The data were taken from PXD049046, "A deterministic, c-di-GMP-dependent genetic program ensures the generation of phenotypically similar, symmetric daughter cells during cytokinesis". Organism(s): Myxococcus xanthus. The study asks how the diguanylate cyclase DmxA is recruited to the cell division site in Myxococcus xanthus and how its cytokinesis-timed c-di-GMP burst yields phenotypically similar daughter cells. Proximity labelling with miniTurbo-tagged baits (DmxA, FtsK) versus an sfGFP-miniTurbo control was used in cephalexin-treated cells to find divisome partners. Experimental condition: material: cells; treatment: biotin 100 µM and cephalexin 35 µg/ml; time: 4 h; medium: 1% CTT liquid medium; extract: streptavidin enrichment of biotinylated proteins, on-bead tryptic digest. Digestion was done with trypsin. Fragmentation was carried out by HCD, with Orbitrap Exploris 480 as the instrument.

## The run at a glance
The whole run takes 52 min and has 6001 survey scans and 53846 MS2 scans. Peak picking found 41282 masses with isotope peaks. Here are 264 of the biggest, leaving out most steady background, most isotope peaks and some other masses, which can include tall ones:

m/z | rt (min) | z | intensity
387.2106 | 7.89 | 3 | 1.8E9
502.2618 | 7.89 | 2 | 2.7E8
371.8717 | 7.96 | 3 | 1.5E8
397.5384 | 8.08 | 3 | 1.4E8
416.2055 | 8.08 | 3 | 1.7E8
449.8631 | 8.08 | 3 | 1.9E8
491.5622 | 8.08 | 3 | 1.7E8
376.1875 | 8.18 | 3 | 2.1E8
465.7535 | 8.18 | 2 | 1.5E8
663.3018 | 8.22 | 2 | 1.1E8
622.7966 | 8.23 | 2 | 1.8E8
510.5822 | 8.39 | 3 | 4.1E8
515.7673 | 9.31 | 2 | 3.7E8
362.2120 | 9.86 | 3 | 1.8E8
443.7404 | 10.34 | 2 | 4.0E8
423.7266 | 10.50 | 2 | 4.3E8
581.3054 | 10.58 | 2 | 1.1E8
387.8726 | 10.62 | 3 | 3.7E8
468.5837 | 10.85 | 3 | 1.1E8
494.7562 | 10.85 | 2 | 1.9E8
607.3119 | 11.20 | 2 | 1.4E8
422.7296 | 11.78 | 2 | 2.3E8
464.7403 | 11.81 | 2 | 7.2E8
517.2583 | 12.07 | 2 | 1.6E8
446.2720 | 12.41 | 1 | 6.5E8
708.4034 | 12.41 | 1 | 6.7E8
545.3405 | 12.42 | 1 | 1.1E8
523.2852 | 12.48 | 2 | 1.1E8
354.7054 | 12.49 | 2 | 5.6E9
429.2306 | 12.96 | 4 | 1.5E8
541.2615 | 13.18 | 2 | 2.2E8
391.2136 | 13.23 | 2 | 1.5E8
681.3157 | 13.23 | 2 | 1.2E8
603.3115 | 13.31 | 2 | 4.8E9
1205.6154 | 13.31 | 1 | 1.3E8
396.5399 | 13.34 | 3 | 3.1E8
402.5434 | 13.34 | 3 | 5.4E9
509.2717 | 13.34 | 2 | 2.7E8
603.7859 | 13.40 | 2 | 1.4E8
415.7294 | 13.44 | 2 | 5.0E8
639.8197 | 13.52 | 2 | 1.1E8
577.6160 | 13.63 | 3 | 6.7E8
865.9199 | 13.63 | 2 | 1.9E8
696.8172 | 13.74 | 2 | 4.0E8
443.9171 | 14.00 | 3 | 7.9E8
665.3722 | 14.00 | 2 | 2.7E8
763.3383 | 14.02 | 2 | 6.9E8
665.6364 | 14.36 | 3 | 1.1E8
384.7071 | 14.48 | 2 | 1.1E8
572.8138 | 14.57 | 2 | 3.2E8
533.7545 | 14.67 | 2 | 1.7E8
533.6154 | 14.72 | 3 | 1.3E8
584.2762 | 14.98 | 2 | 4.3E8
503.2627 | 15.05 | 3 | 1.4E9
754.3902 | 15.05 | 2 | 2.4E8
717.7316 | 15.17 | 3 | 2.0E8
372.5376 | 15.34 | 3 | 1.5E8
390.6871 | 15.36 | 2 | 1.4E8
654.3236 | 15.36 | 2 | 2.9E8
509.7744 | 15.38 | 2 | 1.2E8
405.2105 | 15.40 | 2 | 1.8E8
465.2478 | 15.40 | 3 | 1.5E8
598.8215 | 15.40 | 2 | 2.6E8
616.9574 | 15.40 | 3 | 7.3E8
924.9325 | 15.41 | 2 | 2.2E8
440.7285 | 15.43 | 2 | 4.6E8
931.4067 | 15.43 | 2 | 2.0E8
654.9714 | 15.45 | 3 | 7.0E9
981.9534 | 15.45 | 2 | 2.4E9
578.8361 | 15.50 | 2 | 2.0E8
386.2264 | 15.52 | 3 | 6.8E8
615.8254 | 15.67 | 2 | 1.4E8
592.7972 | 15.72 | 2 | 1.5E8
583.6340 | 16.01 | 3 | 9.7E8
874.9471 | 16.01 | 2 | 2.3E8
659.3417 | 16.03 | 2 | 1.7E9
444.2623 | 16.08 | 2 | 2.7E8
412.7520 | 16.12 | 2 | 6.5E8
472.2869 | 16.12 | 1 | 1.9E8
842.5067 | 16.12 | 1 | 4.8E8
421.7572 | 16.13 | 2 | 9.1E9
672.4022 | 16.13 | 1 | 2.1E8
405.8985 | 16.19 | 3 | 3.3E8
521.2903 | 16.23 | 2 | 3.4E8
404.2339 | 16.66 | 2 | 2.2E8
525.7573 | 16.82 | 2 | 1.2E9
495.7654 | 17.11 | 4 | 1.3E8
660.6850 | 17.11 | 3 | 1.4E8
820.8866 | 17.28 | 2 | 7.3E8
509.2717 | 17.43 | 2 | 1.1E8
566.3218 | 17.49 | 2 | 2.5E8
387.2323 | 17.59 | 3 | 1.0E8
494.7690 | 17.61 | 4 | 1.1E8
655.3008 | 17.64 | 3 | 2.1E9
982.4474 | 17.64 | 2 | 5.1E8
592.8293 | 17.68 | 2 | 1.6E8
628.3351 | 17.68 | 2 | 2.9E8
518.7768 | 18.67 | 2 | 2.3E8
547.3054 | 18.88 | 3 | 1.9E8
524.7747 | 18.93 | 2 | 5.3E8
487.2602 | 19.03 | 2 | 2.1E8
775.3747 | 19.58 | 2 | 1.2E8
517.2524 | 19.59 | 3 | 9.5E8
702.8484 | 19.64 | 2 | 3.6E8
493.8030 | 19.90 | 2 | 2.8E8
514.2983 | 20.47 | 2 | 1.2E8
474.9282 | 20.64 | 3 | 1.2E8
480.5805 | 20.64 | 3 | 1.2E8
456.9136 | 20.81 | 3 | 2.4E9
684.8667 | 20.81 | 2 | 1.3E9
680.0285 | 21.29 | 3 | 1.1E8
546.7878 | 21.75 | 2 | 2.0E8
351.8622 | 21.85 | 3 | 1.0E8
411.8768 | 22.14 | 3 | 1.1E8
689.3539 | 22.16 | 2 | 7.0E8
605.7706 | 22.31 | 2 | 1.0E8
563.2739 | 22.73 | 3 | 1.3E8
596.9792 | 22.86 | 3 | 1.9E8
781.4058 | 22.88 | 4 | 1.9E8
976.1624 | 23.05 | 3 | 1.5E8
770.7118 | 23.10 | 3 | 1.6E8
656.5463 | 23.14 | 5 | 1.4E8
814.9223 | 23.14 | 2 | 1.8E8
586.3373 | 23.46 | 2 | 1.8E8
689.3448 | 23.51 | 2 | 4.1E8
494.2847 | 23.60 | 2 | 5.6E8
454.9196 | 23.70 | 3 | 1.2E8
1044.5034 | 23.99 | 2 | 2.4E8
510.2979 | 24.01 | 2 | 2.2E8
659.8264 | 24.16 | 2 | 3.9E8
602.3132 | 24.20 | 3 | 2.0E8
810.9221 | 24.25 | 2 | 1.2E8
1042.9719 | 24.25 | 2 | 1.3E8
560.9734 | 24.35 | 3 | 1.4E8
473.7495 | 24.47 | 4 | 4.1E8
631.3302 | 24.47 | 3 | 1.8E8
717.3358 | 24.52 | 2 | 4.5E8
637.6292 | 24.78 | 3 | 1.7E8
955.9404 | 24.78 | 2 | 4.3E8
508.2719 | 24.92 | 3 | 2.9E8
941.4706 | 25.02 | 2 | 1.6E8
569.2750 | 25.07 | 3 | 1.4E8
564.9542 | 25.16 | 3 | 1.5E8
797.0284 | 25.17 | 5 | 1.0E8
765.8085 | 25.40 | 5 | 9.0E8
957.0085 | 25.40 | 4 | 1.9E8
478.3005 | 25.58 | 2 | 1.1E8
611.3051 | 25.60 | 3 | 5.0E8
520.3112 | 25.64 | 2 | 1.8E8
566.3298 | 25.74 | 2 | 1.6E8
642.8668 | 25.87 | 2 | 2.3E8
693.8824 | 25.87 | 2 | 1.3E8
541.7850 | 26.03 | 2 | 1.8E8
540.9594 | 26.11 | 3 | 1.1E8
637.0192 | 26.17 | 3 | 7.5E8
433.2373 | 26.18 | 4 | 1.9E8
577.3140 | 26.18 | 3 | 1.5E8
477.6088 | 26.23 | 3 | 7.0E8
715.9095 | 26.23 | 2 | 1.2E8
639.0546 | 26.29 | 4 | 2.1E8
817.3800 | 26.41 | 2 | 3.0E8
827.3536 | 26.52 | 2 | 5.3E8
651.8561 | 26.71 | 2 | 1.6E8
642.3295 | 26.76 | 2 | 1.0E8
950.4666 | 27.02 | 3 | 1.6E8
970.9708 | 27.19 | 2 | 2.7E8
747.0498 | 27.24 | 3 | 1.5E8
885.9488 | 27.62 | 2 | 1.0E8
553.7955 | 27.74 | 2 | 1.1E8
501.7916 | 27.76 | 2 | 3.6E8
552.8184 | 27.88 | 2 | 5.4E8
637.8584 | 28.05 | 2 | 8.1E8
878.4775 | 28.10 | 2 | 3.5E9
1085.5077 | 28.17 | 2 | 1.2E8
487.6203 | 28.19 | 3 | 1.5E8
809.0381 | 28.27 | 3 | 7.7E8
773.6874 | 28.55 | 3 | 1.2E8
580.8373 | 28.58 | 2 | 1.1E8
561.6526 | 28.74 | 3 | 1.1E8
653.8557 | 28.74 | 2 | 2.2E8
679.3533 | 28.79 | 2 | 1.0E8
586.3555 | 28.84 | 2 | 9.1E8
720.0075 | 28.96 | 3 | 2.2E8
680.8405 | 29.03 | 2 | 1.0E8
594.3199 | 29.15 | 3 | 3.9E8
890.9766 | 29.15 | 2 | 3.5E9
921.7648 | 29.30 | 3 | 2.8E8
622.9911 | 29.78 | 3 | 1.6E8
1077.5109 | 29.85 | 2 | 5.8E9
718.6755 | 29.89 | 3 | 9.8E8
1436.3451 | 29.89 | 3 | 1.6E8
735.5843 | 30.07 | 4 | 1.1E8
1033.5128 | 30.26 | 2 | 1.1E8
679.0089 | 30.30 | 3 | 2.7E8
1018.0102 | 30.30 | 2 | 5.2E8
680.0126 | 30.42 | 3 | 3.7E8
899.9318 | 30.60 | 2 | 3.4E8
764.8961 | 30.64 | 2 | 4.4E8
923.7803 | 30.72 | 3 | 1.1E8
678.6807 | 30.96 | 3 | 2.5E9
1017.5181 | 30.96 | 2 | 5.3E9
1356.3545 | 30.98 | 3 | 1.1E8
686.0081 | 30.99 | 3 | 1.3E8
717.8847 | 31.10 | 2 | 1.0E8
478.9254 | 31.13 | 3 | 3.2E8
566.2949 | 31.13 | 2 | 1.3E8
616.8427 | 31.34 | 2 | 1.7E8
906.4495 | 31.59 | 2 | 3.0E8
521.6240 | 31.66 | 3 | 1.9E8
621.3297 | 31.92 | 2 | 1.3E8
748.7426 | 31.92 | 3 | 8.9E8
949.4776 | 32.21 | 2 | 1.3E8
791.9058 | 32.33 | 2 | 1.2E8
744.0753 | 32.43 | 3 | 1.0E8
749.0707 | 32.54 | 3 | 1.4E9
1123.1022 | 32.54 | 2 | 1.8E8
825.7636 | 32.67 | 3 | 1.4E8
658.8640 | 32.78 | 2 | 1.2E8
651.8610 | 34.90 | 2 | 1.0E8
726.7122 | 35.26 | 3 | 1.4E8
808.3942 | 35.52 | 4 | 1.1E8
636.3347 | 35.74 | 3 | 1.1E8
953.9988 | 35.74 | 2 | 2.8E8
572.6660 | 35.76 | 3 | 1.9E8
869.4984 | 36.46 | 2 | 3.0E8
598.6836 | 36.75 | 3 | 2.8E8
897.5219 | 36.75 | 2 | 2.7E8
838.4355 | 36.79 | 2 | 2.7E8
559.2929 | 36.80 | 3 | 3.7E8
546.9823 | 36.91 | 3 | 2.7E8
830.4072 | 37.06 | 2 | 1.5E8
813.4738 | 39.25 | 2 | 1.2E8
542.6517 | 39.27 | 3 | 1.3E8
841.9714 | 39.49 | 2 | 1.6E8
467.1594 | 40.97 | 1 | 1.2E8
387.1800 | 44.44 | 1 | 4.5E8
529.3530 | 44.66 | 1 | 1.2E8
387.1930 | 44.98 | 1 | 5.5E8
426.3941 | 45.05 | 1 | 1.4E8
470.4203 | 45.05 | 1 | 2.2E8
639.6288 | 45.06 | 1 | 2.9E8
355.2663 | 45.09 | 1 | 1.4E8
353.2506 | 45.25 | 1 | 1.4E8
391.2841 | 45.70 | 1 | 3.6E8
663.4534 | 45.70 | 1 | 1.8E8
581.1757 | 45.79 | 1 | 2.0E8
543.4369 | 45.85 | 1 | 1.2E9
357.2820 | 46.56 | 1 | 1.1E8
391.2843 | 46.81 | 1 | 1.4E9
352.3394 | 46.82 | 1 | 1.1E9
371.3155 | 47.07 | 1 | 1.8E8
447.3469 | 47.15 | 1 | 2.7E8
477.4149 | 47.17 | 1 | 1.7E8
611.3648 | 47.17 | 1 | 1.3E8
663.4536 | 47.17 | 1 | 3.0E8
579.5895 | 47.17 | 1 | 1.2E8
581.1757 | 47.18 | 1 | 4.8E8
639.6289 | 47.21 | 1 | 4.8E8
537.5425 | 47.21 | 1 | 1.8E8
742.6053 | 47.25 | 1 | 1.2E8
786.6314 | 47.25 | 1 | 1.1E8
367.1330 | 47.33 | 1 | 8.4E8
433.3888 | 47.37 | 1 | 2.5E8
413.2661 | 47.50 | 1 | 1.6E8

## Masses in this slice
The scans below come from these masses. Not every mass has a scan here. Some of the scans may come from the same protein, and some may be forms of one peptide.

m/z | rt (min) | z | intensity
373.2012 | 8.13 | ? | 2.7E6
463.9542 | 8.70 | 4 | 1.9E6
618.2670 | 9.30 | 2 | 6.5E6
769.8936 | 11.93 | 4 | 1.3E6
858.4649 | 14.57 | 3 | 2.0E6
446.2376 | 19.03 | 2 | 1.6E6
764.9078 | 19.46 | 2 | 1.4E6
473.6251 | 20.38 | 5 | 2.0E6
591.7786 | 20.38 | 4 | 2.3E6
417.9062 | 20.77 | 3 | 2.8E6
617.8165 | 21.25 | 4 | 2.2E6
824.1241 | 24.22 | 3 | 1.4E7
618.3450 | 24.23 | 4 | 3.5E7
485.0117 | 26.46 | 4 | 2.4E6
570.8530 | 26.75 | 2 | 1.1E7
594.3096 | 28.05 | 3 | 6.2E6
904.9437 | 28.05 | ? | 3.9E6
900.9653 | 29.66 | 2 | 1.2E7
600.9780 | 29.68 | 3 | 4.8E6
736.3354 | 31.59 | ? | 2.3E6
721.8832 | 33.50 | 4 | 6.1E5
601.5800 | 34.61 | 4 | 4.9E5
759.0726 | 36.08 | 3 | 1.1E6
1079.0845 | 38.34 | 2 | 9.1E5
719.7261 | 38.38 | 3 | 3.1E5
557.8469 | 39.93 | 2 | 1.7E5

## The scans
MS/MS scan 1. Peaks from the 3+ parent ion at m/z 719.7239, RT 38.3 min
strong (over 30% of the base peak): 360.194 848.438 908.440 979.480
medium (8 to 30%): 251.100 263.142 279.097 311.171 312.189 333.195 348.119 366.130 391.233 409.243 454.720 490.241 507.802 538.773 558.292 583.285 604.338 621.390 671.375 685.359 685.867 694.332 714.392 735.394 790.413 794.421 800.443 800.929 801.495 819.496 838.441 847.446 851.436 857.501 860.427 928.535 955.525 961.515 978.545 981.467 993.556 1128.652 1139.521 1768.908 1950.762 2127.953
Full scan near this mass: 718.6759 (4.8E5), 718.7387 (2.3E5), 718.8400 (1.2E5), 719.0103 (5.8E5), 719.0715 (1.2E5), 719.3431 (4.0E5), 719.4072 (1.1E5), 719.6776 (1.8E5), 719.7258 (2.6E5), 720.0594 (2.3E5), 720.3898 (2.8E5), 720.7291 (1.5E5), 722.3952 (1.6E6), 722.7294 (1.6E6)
Match: RPEEAPLDAPPLTVLPTPLM (prob. 90%)
Peaks accounted for:
y2: 263.14
int(PLT): 312.19
y3: 360.19
int(PPLT): 409.24
b8^2: 454.72
b9^2: 490.24
b10^2: 538.77
y5: 558.29
b5: 583.29
int(PPLTVL): 621.39
y6: 671.38
b13-H2O^2: 685.36
b13-H2O^2 iso1: 685.87
b14-NH3^2: 735.39
b15^2: 800.44
b8: 908.44
b9: 979.48

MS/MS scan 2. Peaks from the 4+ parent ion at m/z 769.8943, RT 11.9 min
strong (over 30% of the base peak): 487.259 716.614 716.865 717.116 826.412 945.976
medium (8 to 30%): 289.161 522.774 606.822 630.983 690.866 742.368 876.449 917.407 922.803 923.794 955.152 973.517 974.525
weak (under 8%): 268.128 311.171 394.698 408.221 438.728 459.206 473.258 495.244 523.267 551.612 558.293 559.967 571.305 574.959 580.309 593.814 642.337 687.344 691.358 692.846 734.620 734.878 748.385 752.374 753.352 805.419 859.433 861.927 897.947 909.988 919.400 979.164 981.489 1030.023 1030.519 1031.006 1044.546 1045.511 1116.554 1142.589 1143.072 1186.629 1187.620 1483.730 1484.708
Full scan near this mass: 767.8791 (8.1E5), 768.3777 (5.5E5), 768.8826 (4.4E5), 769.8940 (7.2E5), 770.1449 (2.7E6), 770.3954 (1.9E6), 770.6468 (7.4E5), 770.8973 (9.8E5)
Match: AAAPPEQKPQPAPAAPAPQAAAKPASSGGGDNR (prob. 99%)
Peaks accounted for:
y2: 289.16
b4: 311.17
b5: 408.22
y10^2: 459.21
y16^3: 495.24
b11^2: 558.29
y19^3: 574.96
int(PPEQK): 580.31
b12^2: 593.81
y21^3: 630.98
b13^2: 642.34
y30^4: 716.61
y30^4 iso1: 716.87
y30^4 iso2: 717.12
y16^2: 742.37
y18^2: 826.41
y19^2: 861.93
b19^2: 909.99
y10: 917.41
y29^3: 922.80
y21^2: 945.98
y30^3: 955.15
y22^2: 981.49
y23^2: 1030.02
y23^2 iso1: 1030.52
y11: 1045.51
y12: 1116.55
y25^2: 1142.59
b12: 1186.63
y16: 1483.73

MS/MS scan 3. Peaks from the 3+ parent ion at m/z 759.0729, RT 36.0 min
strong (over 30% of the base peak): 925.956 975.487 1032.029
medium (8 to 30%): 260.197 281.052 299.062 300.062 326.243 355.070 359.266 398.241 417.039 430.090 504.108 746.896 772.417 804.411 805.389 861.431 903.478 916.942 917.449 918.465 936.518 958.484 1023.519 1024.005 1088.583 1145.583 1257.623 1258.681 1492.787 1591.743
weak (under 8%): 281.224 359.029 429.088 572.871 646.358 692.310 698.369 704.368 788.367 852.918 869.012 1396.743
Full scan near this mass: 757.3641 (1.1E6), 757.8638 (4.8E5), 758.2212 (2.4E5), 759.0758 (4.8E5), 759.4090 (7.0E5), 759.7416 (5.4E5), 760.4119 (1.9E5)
Match: VLIVEDNPHIIEMYSYVLK (prob. 99%)
Peaks accounted for:
y2: 260.20
b3: 326.24
y3: 359.27
y11^2: 698.37
y12^2: 746.90
y6: 772.42
y14-NH3^2: 852.92
y14^2: 861.43
y15-H2O^2: 916.94
y15-NH3^2: 917.45
y15^2: 925.96
y16^2: 975.49
y17-NH3^2: 1023.52
y17^2: 1032.03
y9: 1145.58
y10: 1258.68
y12: 1492.79

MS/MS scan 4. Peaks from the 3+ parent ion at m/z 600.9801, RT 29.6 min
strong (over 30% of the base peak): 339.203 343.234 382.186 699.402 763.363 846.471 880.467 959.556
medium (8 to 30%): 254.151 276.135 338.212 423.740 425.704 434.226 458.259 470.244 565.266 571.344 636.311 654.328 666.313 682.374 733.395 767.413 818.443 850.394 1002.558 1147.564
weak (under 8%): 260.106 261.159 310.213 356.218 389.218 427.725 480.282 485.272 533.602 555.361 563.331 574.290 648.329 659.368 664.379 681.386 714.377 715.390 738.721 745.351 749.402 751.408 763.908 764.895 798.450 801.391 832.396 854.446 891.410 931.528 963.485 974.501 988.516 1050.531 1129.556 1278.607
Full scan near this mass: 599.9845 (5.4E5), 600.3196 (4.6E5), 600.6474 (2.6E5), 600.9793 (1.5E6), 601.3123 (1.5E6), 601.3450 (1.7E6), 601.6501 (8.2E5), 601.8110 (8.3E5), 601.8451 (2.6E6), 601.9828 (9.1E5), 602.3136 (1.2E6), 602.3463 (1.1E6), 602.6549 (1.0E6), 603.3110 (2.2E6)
Match: AIPIQMPSLSPTMTEGK (prob. 99%)
Peaks accounted for:
int(PIQ): 339.20
y7^2: 382.19
y8^2: 425.70
y4: 434.23
int(PIQM): 470.24
y5: 565.27
y11^2: 574.29
int(PIQMPS): 654.33
y6: 666.31
b7-H2O: 733.40
y7-H2O: 745.35
b7: 751.41
y7: 763.36
y8-H2O: 832.40
y8: 850.39
y9: 963.49
y10: 1050.53
y11-H2O: 1129.56
y11: 1147.56
y12: 1278.61
Another precursor seems to contribute: EIIFQLDPVK/2 at m/z 601.34, with y3 343.23, b3 356.22, y4 458.26, y5 571.34, y6 699.40, y7 846.47, y8 959.56

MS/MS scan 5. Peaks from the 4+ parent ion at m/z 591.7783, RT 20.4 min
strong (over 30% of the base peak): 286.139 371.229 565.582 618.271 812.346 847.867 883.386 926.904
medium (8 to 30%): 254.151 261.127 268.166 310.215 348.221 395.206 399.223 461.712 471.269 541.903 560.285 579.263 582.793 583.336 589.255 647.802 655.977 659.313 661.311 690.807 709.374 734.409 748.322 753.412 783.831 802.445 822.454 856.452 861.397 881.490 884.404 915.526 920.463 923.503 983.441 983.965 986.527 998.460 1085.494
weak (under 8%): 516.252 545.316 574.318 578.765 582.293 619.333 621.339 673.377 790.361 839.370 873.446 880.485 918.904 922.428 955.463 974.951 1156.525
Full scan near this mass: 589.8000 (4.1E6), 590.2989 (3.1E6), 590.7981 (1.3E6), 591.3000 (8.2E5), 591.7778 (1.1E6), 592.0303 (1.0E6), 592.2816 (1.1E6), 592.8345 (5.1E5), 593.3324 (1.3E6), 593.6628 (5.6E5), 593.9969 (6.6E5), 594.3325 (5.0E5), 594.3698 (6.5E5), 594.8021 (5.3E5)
Match: LGDILSAAGADSHASHAEHEGYR (prob. 99%)
Peaks accounted for:
b3: 286.14
a4: 371.23
y3: 395.21
b4: 399.22
y15^3: 541.90
y16^3: 565.58
y10^2: 578.77
y10^2 iso1: 579.26
y17^3: 589.26
y18^3: 618.27
y19^3: 655.98
y5: 661.31
y12^2: 690.81
y13^2: 748.32
y14^2: 783.83
y6: 790.36
y15^2: 812.35
y16-NH3^2: 839.37
y16^2: 847.87
y7: 861.40
y17^2: 883.39
y18^2: 926.90
y19^2: 983.44
y8: 998.46
y9: 1085.49
y10: 1156.53
Another precursor seems to contribute: PVITLPDGSQR/2 at m/z 591.83, with b3 310.22, y6 659.31, y8 873.45, b9 880.49, y9 986.53

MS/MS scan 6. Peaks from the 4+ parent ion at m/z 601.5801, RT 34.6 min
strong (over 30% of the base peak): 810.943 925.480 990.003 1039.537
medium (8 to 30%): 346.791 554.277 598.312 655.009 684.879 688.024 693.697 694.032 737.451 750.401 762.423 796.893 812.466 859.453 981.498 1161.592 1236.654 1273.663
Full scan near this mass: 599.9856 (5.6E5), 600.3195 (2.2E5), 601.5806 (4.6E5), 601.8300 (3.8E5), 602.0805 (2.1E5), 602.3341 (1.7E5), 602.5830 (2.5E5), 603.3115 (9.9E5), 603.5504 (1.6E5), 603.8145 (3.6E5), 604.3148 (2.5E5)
Compared with scan 3, this peptide measures about 128.09 Da heavier. Moved by the same mass, divided by the ion's charge: scan 3's y9 to 1273.66 (y10 here), y11^2 to 762.42 (y12^2 here), y12^2 to 810.94 (y13^2 here), y14^2 to 925.48 (y15^2 here), y15^2 to 990.00 (y16^2 here).
Match: VLIVEDNPHIIEMYSYVLKK (prob. 90%)
Peaks accounted for:
y11-H2O^2: 684.88
y6: 737.45
y12^2: 762.42
y13^2: 810.94
y14-NH3^2: 859.45
y15^2: 925.48
y16-NH3^2: 981.50
y16^2: 990.00
y17^2: 1039.54
y10: 1273.66

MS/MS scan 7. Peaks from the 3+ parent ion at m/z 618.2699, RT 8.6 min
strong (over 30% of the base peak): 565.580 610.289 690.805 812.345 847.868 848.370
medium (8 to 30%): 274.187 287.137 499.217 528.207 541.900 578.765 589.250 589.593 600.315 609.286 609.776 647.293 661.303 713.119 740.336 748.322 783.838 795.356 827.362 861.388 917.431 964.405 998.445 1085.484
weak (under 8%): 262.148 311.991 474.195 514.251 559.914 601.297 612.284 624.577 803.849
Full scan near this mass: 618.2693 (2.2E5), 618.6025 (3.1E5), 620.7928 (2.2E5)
Against scan 5, this peptide measures about 511.30 Da lighter. Shared peaks include that scan's y10^2, y12^2, y13^2, y14^2, y15^2, y15^3, y16^2 and y16^3.
Match: SAAGADSHASHAEHEGYR (prob. 99%)
Peaks accounted for:
b4: 287.14
y15^3: 541.90
y16^3: 565.58
y10^2: 578.77
y11^2: 647.29
y5: 661.30
y12^2: 690.81
y13^2: 748.32
y14^2: 783.84
y15-NH3^2: 803.85
y15^2: 812.35
y16^2: 847.87
y16^2 iso1: 848.37
y7: 861.39
y8: 998.45
y9: 1085.48

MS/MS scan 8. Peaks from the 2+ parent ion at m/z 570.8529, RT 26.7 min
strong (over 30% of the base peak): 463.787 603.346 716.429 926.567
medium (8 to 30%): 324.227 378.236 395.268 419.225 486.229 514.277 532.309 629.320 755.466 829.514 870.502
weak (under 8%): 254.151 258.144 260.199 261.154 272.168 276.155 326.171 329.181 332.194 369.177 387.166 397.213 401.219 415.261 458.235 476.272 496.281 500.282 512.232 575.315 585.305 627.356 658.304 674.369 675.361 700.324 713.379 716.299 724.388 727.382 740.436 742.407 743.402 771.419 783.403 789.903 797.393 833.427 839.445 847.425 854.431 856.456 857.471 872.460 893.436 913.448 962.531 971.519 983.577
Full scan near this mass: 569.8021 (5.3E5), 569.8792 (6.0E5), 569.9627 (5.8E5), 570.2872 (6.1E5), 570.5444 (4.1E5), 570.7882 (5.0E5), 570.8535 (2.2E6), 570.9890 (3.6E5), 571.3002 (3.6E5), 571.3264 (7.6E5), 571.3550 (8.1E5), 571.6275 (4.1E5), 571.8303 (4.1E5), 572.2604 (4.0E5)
Match: TIPIIAISAGGK (prob. 99%)
Peaks accounted for:
y6-NH3^2: 258.14
y3: 261.15
int(IPI): 324.23
int(ISAG): 329.18
y4: 332.19
int(PIIA): 395.27
y5-H2O: 401.22
y9^2: 415.26
y5: 419.23
y10^2: 463.79
y6: 532.31
y7: 603.35
y8: 716.43
y9: 829.51
y10: 926.57
Another precursor seems to contribute: DRDVVDTELC(+57.02)LKDLETVEK/4 at m/z 570.04, with y2 276.16, y4 476.27, b4 486.23, b6 700.32, y7 833.43

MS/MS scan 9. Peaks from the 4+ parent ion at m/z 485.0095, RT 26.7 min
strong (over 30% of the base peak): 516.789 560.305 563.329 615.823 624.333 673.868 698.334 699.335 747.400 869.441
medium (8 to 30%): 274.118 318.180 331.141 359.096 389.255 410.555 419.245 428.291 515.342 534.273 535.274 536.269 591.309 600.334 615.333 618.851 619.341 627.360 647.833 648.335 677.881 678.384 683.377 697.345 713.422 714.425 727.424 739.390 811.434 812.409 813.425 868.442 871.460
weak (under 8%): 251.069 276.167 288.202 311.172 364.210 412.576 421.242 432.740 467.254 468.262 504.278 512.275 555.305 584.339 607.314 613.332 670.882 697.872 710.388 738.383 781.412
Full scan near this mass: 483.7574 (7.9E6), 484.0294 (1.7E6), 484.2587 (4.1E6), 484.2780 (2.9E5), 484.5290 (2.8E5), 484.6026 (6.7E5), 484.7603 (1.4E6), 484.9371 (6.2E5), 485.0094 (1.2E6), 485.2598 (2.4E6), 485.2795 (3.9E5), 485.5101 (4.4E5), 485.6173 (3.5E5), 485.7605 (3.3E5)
Match: SWGIFVQSPAHPDALRR (prob. 99%)
Peaks accounted for:
b2: 274.12
int(GIF): 318.18
b3: 331.14
y6^2: 364.21
y7^2: 432.74
y8^2: 468.26
y4: 515.34
y9^2: 516.79
y15^3: 555.31
y10^2: 560.31
y11-H2O^2: 615.33
y11-NH3^2: 615.82
y11^2: 624.33
y12^2: 673.87
y6-NH3: 710.39
y6: 727.42
y13^2: 747.40

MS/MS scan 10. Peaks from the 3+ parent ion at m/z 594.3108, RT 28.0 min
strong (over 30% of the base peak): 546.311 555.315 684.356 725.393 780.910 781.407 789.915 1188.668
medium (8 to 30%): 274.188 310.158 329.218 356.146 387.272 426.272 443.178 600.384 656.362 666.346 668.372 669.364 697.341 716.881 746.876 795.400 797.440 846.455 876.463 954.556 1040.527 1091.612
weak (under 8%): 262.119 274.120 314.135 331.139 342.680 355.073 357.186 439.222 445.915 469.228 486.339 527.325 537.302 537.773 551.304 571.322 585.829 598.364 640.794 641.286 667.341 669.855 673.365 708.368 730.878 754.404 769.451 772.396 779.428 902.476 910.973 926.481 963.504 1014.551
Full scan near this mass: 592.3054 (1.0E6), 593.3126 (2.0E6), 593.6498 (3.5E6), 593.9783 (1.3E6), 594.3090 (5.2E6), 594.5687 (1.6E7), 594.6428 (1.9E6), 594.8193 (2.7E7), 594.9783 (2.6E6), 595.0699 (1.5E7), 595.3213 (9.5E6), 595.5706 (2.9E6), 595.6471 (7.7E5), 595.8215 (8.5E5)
Against scan 9, the neutral mass is about 156.10 Da lighter. The peaks in common include that scan's b2 and b3. Shifted by that mass, divided by the ion's charge: that scan's y6 to 571.32 (y5 here), y13^2 to 669.36 (y12^2 here).
Match: SWGIFVQSPAHPDALR (prob. 90%)
Peaks accounted for:
b2: 274.12
b3: 331.14
y10-NH3^2: 537.77
y5: 571.32
y12^2: 669.36
y6: 708.37
y13-H2O^2: 716.88
y14^2: 754.40
y7: 779.43
b15-NH3^2: 795.40
y8: 876.46
y9: 963.50

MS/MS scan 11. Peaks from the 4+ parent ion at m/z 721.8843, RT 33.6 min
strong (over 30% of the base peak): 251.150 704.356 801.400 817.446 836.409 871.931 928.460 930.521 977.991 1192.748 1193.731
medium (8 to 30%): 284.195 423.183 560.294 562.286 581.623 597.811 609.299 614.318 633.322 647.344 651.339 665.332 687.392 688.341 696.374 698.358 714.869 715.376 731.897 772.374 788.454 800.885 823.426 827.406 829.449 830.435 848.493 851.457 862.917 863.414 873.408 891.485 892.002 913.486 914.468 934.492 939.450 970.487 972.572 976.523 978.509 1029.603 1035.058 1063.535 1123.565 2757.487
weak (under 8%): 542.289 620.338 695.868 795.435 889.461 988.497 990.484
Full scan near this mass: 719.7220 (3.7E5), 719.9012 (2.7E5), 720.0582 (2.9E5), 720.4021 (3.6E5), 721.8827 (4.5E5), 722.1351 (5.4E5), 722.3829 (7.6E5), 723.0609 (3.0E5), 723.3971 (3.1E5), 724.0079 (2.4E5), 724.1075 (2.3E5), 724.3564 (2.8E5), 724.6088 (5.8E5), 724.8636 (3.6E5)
Match: IEHVHTPGNSSGIVDGAALVLIGSEQVGK (prob. 90%)
Peaks accounted for:
int(ALV): 284.20
y5-H2O: 542.29
y5: 560.29
b18^3: 581.62
y6: 647.34
b13^2: 665.33
y7: 704.36
b14^2: 714.87
b14^2 iso1: 715.38
b15^2: 772.37
b16^2: 800.89
y8: 817.45
b17-H2O^2: 827.41
b17^2: 836.41
b18-H2O^2: 862.92
b18-NH3^2: 863.41
b18^2: 871.93
b28^3: 913.49
b19^2: 928.46
y9: 930.52
b20^2: 977.99
y10: 1029.60

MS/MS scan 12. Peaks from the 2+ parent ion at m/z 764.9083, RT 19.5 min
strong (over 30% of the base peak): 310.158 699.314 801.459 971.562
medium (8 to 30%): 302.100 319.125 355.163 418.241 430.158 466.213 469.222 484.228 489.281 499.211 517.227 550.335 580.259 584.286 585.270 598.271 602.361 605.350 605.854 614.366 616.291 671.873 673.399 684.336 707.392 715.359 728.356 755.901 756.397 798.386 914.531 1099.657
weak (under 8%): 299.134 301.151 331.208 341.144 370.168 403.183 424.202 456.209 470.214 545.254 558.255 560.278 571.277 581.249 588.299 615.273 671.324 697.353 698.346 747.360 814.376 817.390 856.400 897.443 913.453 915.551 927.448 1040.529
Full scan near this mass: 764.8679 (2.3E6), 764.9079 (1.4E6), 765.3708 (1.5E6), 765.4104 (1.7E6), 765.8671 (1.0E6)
Match: DADQKGLQAIASGVR (prob. 99%)
Peaks accounted for:
b3: 302.10
y3: 331.21
y4: 418.24
b4: 430.16
y5: 489.28
y11^2: 550.34
b5: 558.26
y6: 602.36
y12-H2O^2: 605.35
y12-NH3^2: 605.85
y12^2: 614.37
b6: 615.27
y13^2: 671.87
y7: 673.40
y14^2: 707.39
b7: 728.36
parent-H2O^2: 755.90
parent-NH3^2: 756.40
y8: 801.46
b8: 856.40
y9: 914.53
b9: 927.45
y10: 971.56
b10: 1040.53
y11: 1099.66

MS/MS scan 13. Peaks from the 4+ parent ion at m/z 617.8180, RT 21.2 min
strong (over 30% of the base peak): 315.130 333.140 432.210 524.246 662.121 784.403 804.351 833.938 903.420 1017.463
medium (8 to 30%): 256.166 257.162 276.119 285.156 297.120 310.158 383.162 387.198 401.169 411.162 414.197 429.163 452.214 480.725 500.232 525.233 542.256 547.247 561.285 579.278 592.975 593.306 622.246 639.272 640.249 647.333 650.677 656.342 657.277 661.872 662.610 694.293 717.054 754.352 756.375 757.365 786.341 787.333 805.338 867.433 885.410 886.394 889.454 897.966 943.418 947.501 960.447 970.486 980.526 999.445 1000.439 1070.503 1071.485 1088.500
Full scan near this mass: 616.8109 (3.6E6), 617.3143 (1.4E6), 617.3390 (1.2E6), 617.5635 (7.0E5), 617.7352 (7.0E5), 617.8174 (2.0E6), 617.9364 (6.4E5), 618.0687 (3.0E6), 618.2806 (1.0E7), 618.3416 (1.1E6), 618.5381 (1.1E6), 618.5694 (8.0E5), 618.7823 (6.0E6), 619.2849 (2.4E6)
Match: GVESTTVQVGAQTVHHYALTGQGK (prob. 60%)
Peaks accounted for:
y12-H2O^2: 647.33
y12^2: 656.34
y15^2: 784.40
y16^2: 833.94
y17-NH3^2: 889.45
y17^2: 897.97
y18^2: 947.50
Another precursor seems to contribute: EGQNLDFVGGAE/2 at m/z 618.28, with y3 276.12, b3 315.13, y4 333.14, y5 432.21, b5 542.26, y6 579.28, b7 804.35, b8 903.42, b9 960.45, b10 1017.46, b11 1088.50

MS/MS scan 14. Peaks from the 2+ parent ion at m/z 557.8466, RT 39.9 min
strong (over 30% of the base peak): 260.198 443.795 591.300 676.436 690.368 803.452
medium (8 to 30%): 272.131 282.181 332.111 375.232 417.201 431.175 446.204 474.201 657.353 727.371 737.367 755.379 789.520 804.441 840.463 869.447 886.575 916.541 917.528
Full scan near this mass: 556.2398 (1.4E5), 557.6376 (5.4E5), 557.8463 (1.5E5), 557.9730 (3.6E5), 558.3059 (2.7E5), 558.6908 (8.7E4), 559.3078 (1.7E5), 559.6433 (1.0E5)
Match: IDPLVFLGLK (prob. 80%)
Peaks accounted for:
y2: 260.20
y8^2: 443.80
y6: 676.44
y7: 789.52
y8: 886.58
Another precursor seems to contribute: TEGWPLALIVSEDIK/3 at m/z 557.64, with b4 474.20, y5 591.30, y6 690.37, y7 803.45

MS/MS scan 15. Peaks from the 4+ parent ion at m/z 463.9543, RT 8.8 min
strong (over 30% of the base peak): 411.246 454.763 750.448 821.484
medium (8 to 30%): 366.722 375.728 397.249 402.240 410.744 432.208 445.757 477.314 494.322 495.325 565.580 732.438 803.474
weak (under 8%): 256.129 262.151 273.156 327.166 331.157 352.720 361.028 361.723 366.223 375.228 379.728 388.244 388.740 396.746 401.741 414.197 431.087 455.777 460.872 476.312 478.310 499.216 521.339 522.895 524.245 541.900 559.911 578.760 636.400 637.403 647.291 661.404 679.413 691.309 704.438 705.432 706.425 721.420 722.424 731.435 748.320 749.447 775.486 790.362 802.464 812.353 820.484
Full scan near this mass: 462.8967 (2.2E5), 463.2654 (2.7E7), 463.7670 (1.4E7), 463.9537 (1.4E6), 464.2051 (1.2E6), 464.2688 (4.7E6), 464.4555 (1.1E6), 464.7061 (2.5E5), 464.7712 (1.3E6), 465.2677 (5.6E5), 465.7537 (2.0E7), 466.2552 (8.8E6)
The same neutral mass as scan 7, at another charge and at about the same time. Recurring here: scan 7's y10^2, y11^2, y13^2, y15^2, y15^3 and y16^3.
Match: SAAGADSHASHAEHEGYR (prob. 90%)
Peaks accounted for:
y5^2: 331.16
y12^3: 460.87
y13^3: 499.22
y14^3: 522.90
y4: 524.25
y15^3: 541.90
y16^3: 565.58
y10^2: 578.76
y11^2: 647.29
y13^2: 748.32
y15^2: 812.35

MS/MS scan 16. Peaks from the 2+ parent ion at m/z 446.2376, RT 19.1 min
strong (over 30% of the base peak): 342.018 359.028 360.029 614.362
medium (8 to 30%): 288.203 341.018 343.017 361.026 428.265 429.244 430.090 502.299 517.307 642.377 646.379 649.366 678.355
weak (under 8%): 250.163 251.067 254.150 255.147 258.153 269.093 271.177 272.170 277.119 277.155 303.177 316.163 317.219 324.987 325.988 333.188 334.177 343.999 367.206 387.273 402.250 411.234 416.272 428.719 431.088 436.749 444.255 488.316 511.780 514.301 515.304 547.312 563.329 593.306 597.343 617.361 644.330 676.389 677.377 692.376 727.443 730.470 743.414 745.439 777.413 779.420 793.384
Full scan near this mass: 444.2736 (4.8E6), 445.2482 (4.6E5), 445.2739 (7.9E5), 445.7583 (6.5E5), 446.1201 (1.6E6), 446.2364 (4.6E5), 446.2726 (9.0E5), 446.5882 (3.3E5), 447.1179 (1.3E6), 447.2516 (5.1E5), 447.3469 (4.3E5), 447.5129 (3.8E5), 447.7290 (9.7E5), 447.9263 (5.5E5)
Match: NQFDVLR (prob. 90%)
Peaks accounted for:
y2-NH3: 271.18
y2: 288.20
y3: 387.27
y4: 502.30
y5: 649.37
y6: 777.41

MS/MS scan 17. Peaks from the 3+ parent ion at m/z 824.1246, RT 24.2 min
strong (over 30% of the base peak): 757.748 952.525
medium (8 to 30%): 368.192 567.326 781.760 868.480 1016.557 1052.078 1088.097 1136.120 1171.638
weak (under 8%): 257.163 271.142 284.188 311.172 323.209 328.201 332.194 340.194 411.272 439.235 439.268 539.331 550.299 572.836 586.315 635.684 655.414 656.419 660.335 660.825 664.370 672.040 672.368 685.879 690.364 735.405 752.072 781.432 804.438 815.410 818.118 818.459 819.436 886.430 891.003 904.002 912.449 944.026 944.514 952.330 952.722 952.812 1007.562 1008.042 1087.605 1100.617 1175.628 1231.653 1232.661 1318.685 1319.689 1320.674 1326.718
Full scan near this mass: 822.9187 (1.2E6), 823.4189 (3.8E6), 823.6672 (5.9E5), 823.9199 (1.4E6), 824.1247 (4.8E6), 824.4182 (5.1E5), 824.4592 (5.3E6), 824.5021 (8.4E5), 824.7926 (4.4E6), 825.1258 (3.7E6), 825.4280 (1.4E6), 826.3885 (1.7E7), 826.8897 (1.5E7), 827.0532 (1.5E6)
Match: KAPAAQPAPGVRPEPTVLPLSSMR (prob. 90%)
Peaks accounted for:
int(AAQ): 271.14
int(APAA): 311.17
int(PAAQ): 368.19
a5: 411.27
b5: 439.27
a6: 539.33
b6-NH3: 550.30
b6: 567.33
b12^2: 572.84
b7: 664.37
b14^2: 685.88
y6: 690.36
b8: 735.41
y22^3: 757.75
y23^3: 781.43
y23^3 iso1: 781.76
parent-H2O^3: 818.12
parent-NH3^3: 818.46
y16^2: 868.48
b18^2: 891.00
y17^2: 904.00
y18-NH3^2: 944.03
y18^2: 952.53
y19-H2O^2: 1007.56
y19-NH3^2: 1008.04
y19^2: 1016.56
y20^2: 1052.08
y21^2: 1087.61
y10: 1100.62
y22^2: 1136.12
y23^2: 1171.64
y12: 1326.72

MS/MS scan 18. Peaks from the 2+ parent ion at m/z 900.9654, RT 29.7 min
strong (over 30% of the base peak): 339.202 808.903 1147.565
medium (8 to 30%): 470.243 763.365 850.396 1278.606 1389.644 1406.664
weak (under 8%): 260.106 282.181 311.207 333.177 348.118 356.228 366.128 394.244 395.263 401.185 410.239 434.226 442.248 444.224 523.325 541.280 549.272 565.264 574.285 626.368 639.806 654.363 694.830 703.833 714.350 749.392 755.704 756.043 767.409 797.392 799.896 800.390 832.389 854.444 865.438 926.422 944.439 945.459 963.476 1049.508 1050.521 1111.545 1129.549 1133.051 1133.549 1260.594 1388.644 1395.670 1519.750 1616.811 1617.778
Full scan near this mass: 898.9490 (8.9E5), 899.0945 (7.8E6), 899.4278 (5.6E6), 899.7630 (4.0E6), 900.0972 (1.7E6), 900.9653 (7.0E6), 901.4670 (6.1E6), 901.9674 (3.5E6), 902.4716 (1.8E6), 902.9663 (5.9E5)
The same neutral mass as scan 4, at another charge and at about the same time. Shared peaks include scan 4's y5, y7, y8, y9, y10, y11, y11^2 and y12.
Match: AIPIQMPSLSPTMTEGK (prob. 99%)
Peaks accounted for:
int(QM): 260.11
b3: 282.18
y3: 333.18
int(PIQ): 339.20
b4: 395.26
y4: 434.23
int(PIQM): 470.24
b5: 523.33
y5: 565.26
y11^2: 574.29
a6: 626.37
y12^2: 639.81
b6: 654.36
y13-H2O^2: 694.83
y13^2: 703.83
y7: 763.37
y15-H2O^2: 799.90
y15-NH3^2: 800.39
y15^2: 808.90
y8-H2O: 832.39
y8: 850.40
y16^2: 865.44
y9: 963.48
y10: 1050.52
y11-H2O: 1129.55
y11: 1147.57
y12-H2O: 1260.59
y12: 1278.61
y13-H2O: 1388.64
y13-NH3: 1389.64
y13: 1406.66
y14: 1519.75
y15: 1616.81

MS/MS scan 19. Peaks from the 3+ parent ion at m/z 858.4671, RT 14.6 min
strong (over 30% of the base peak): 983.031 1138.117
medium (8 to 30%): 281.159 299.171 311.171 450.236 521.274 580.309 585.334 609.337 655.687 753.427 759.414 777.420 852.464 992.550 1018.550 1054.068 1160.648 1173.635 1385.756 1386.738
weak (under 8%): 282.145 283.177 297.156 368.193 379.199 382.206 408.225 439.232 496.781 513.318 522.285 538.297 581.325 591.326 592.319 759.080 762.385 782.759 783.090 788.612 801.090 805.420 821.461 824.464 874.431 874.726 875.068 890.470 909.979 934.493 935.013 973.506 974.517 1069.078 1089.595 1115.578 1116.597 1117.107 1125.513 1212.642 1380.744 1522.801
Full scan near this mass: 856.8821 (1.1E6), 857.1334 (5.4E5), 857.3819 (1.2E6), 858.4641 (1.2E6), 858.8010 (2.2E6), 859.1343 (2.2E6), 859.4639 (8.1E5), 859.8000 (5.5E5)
Match: QVAPAAAPPEQKPQPAPAAPAPQAAAK (prob. 99%)
Peaks accounted for:
b3-H2O: 281.16
b3-NH3: 282.15
int(QPA): 297.16
b3: 299.17
int(APAA): 311.17
int(APQA): 368.19
b4-NH3: 379.20
int(PAAAP): 408.23
int(PQAAA): 439.23
b5-NH3: 450.24
y11^2: 496.78
b6-NH3: 521.27
b6: 538.30
int(PPEQK): 580.31
y6: 585.33
b7-H2O: 591.33
b7: 609.34
y8: 753.43
y24^3: 759.08
y24^3 iso1: 759.41
y25^3: 782.76
y25^3 iso1: 783.09
y17^2: 821.46
y9: 824.46
parent-H2O^3: 852.46
y20-NH3^2: 974.52
y20^2: 983.03
y11: 992.55
y21^2: 1018.55
y22^2: 1054.07
y23^2: 1089.60
y24^2: 1138.12
y13: 1160.65
y25^2: 1173.64
y15: 1385.76

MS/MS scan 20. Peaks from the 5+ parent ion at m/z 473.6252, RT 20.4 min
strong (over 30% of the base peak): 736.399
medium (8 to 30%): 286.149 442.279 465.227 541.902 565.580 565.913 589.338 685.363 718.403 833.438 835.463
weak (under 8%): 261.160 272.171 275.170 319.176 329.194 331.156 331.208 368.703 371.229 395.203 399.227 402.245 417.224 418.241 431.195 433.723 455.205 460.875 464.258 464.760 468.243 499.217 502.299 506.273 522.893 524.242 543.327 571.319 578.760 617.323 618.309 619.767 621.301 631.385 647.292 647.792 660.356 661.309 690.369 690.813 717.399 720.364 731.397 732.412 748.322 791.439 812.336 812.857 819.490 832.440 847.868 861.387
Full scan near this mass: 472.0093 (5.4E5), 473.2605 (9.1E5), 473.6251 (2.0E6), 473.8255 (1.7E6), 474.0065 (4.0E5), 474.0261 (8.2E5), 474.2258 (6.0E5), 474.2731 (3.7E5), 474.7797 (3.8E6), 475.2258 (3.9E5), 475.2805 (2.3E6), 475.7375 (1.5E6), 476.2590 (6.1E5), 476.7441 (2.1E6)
Same neutral mass as scan 5, at another charge and at about the same time. The peaks in common include that scan's y7, y10^2, y12^2, y13^2, y15^2, y15^3, y16^2 and y16^3.
Match: LGDILSAAGADSHASHAEHEGYR (prob. 99%)
Peaks accounted for:
y5^2: 331.16
a4: 371.23
y3: 395.20
b4: 399.23
y7^2: 431.20
y12^3: 460.88
y13^3: 499.22
y14^3: 522.89
y4: 524.24
y15^3: 541.90
y16^3: 565.58
y16^3 iso1: 565.91
y10^2: 578.76
y11^2: 647.29
y11^2 iso1: 647.79
y5: 661.31
y12^2: 690.81
y13^2: 748.32
y15^2: 812.34
y16^2: 847.87
y7: 861.39
Another precursor seems to contribute: LFNELGPR/2 at m/z 473.26, with b2 261.16, y2 272.17, y3 329.19, y4 442.28, y5 571.32, y6 685.36

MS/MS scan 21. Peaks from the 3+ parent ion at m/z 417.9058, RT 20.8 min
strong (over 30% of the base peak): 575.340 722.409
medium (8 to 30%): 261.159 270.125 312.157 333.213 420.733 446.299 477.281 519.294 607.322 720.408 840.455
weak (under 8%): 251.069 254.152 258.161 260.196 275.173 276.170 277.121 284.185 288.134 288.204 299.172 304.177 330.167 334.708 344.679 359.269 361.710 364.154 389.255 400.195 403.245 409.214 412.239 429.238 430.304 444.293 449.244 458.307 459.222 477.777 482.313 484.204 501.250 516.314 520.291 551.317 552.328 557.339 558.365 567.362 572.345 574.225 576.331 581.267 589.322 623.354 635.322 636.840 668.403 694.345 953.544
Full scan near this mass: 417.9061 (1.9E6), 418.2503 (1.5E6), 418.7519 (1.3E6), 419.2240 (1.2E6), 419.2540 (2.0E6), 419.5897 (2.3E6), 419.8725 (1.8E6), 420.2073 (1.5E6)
Match: GQILGDTHGLLK (prob. 99%)
Peaks accounted for:
y2: 260.20
y5^2: 284.19
b3: 299.17
y6^2: 334.71
parent-NH3^3: 412.24
y8^2: 420.73
y4: 430.30
y9^2: 477.28
y5: 567.36
y6: 668.40
y8: 840.46
y9: 953.54

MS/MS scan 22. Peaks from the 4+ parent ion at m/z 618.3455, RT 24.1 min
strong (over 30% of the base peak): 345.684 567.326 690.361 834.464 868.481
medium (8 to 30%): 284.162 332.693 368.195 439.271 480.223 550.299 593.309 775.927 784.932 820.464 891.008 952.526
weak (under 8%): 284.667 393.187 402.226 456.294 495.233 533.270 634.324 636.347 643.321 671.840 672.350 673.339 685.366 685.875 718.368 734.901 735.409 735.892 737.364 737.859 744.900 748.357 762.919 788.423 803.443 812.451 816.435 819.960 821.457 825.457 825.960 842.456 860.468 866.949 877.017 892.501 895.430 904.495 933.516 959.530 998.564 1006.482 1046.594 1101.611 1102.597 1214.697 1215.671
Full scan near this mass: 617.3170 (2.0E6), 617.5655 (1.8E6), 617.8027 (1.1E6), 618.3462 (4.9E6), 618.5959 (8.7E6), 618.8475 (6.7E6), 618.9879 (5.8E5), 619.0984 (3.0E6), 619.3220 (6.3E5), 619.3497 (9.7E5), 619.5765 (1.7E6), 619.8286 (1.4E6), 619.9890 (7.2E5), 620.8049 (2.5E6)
Same neutral mass as scan 17, in a different charge state and at about the same time. Shared peaks include that scan's b5, b6, b8, b14^2, b18^2, y6, y16^2 and y18^2.
Match: KAPAAQPAPGVRPEPTVLPLSSMR (prob. 99%)
Peaks accounted for:
b7^2: 332.69
y6^2: 345.68
int(PAAQ): 368.20
y3: 393.19
y7^2: 402.23
b5: 439.27
y4: 480.22
b6-NH3: 550.30
b6: 567.33
y5: 593.31
int(PGVRPE): 636.35
y6-H2O: 672.35
y6-NH3: 673.34
b14^2: 685.88
y6: 690.36
b8: 735.41
b16-H2O^2: 775.93
b16^2: 784.93
y7: 803.44
y15^2: 819.96
b17-H2O^2: 825.46
b17-NH3^2: 825.96
b17^2: 834.46
y16^2: 868.48
b18^2: 891.01
y18^2: 952.53
Another precursor seems to contribute: FLRQDVTVFNTGDSVR/3 at m/z 618.65, with y5 533.27, y7 748.36, b7 860.47, y8 895.43, b8 959.53

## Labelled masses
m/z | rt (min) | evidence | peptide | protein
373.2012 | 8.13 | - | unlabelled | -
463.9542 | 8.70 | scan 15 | SAAGADSHASHAEHEGYR | Response regulator (A0AAE6KQW3)
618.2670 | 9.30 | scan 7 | SAAGADSHASHAEHEGYR | Response regulator (A0AAE6KQW3)
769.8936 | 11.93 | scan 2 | AAAPPEQKPQPAPAAPAPQAAAKPASSGGGDNR | pdhC
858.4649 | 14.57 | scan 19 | QVAPAAAPPEQKPQPAPAAPAPQAAAK | pdhC
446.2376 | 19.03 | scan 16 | NQFDVLR | AB hydrolase-1 domain-containing protein (Q84FE8)
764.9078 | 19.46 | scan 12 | DADQKGLQAIASGVR | pdhC
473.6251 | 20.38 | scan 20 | LGDILSAAGADSHASHAEHEGYR | Response regulator (A0AAE6KQW3)
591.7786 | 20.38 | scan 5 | LGDILSAAGADSHASHAEHEGYR | Response regulator (A0AAE6KQW3)
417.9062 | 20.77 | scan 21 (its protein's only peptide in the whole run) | GQILGDTHGLLK | Soluble pyridine nucleotide transhydrogenase (A0AAE6FY88) (rests on one peptide)
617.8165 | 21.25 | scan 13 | GVESTTVQVGAQTVHHYALTGQGK (uncertain) | AB hydrolase-1 domain-containing protein (Q84FE8), if the peptide is right
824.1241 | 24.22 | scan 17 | KAPAAQPAPGVRPEPTVLPLSSMR | pdhC
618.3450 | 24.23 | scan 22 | KAPAAQPAPGVRPEPTVLPLSSMR | pdhC
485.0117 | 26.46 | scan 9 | SWGIFVQSPAHPDALRR | DUF4123 domain-containing protein (Q1D4S9)
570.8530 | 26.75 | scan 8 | TIPIIAISAGGK | Response regulator (A0AAE6KQW3)
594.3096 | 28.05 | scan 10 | SWGIFVQSPAHPDALR | DUF4123 domain-containing protein (Q1D4S9)
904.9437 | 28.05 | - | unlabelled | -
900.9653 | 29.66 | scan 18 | AIPIQMPSLSPTMTEGK | pdhC
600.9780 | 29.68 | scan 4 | AIPIQMPSLSPTMTEGK | pdhC
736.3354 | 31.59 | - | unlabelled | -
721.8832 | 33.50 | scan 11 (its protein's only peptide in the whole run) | IEHVHTPGNSSGIVDGAALVLIGSEQVGK | Acetyl-CoA acetyltransferase family protein (Q1CWX1) (rests on one peptide)
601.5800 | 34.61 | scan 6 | VLIVEDNPHIIEMYSYVLKK | Response regulator (A0AAE6KQW3)
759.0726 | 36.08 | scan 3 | VLIVEDNPHIIEMYSYVLK | Response regulator (A0AAE6KQW3)
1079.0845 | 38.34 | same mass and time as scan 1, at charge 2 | RPEEAPLDAPPLTVLPTPLM | DUF4123 domain-containing protein (Q1D4S9)
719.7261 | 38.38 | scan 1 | RPEEAPLDAPPLTVLPTPLM | DUF4123 domain-containing protein (Q1D4S9)
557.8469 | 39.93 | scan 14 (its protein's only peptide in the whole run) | IDPLVFLGLK (uncertain) | Endonuclease GajA/Old nuclease/RecF-like AAA domain-containing protein (Q1D0Z7), if the peptide is right (rests on one peptide)

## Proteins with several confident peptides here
- Scans 1, 9 and 10: 3 peptides of DUF4123 domain-containing protein (MXAN_4169, Q1D4S9). These scans cover residues 76-92 and 156-175 of its 175 residues.
- Scans 2, 4, 12, 17, 18, 19 and 22: 5 peptides of Acetyltransferase component of pyruvate dehydrogenase complex (pdhC, Q1D8Y6). These scans cover residues 2-18, 88-124, 291-314 and 410-424 of its 527 residues.
- Scans 3, 5, 6, 7, 8, 15 and 20: 5 peptides of Response regulator (BHS09_05580, A0AAE6KQW3). These scans cover residues 100-142 and 203-214 of its 249 residues.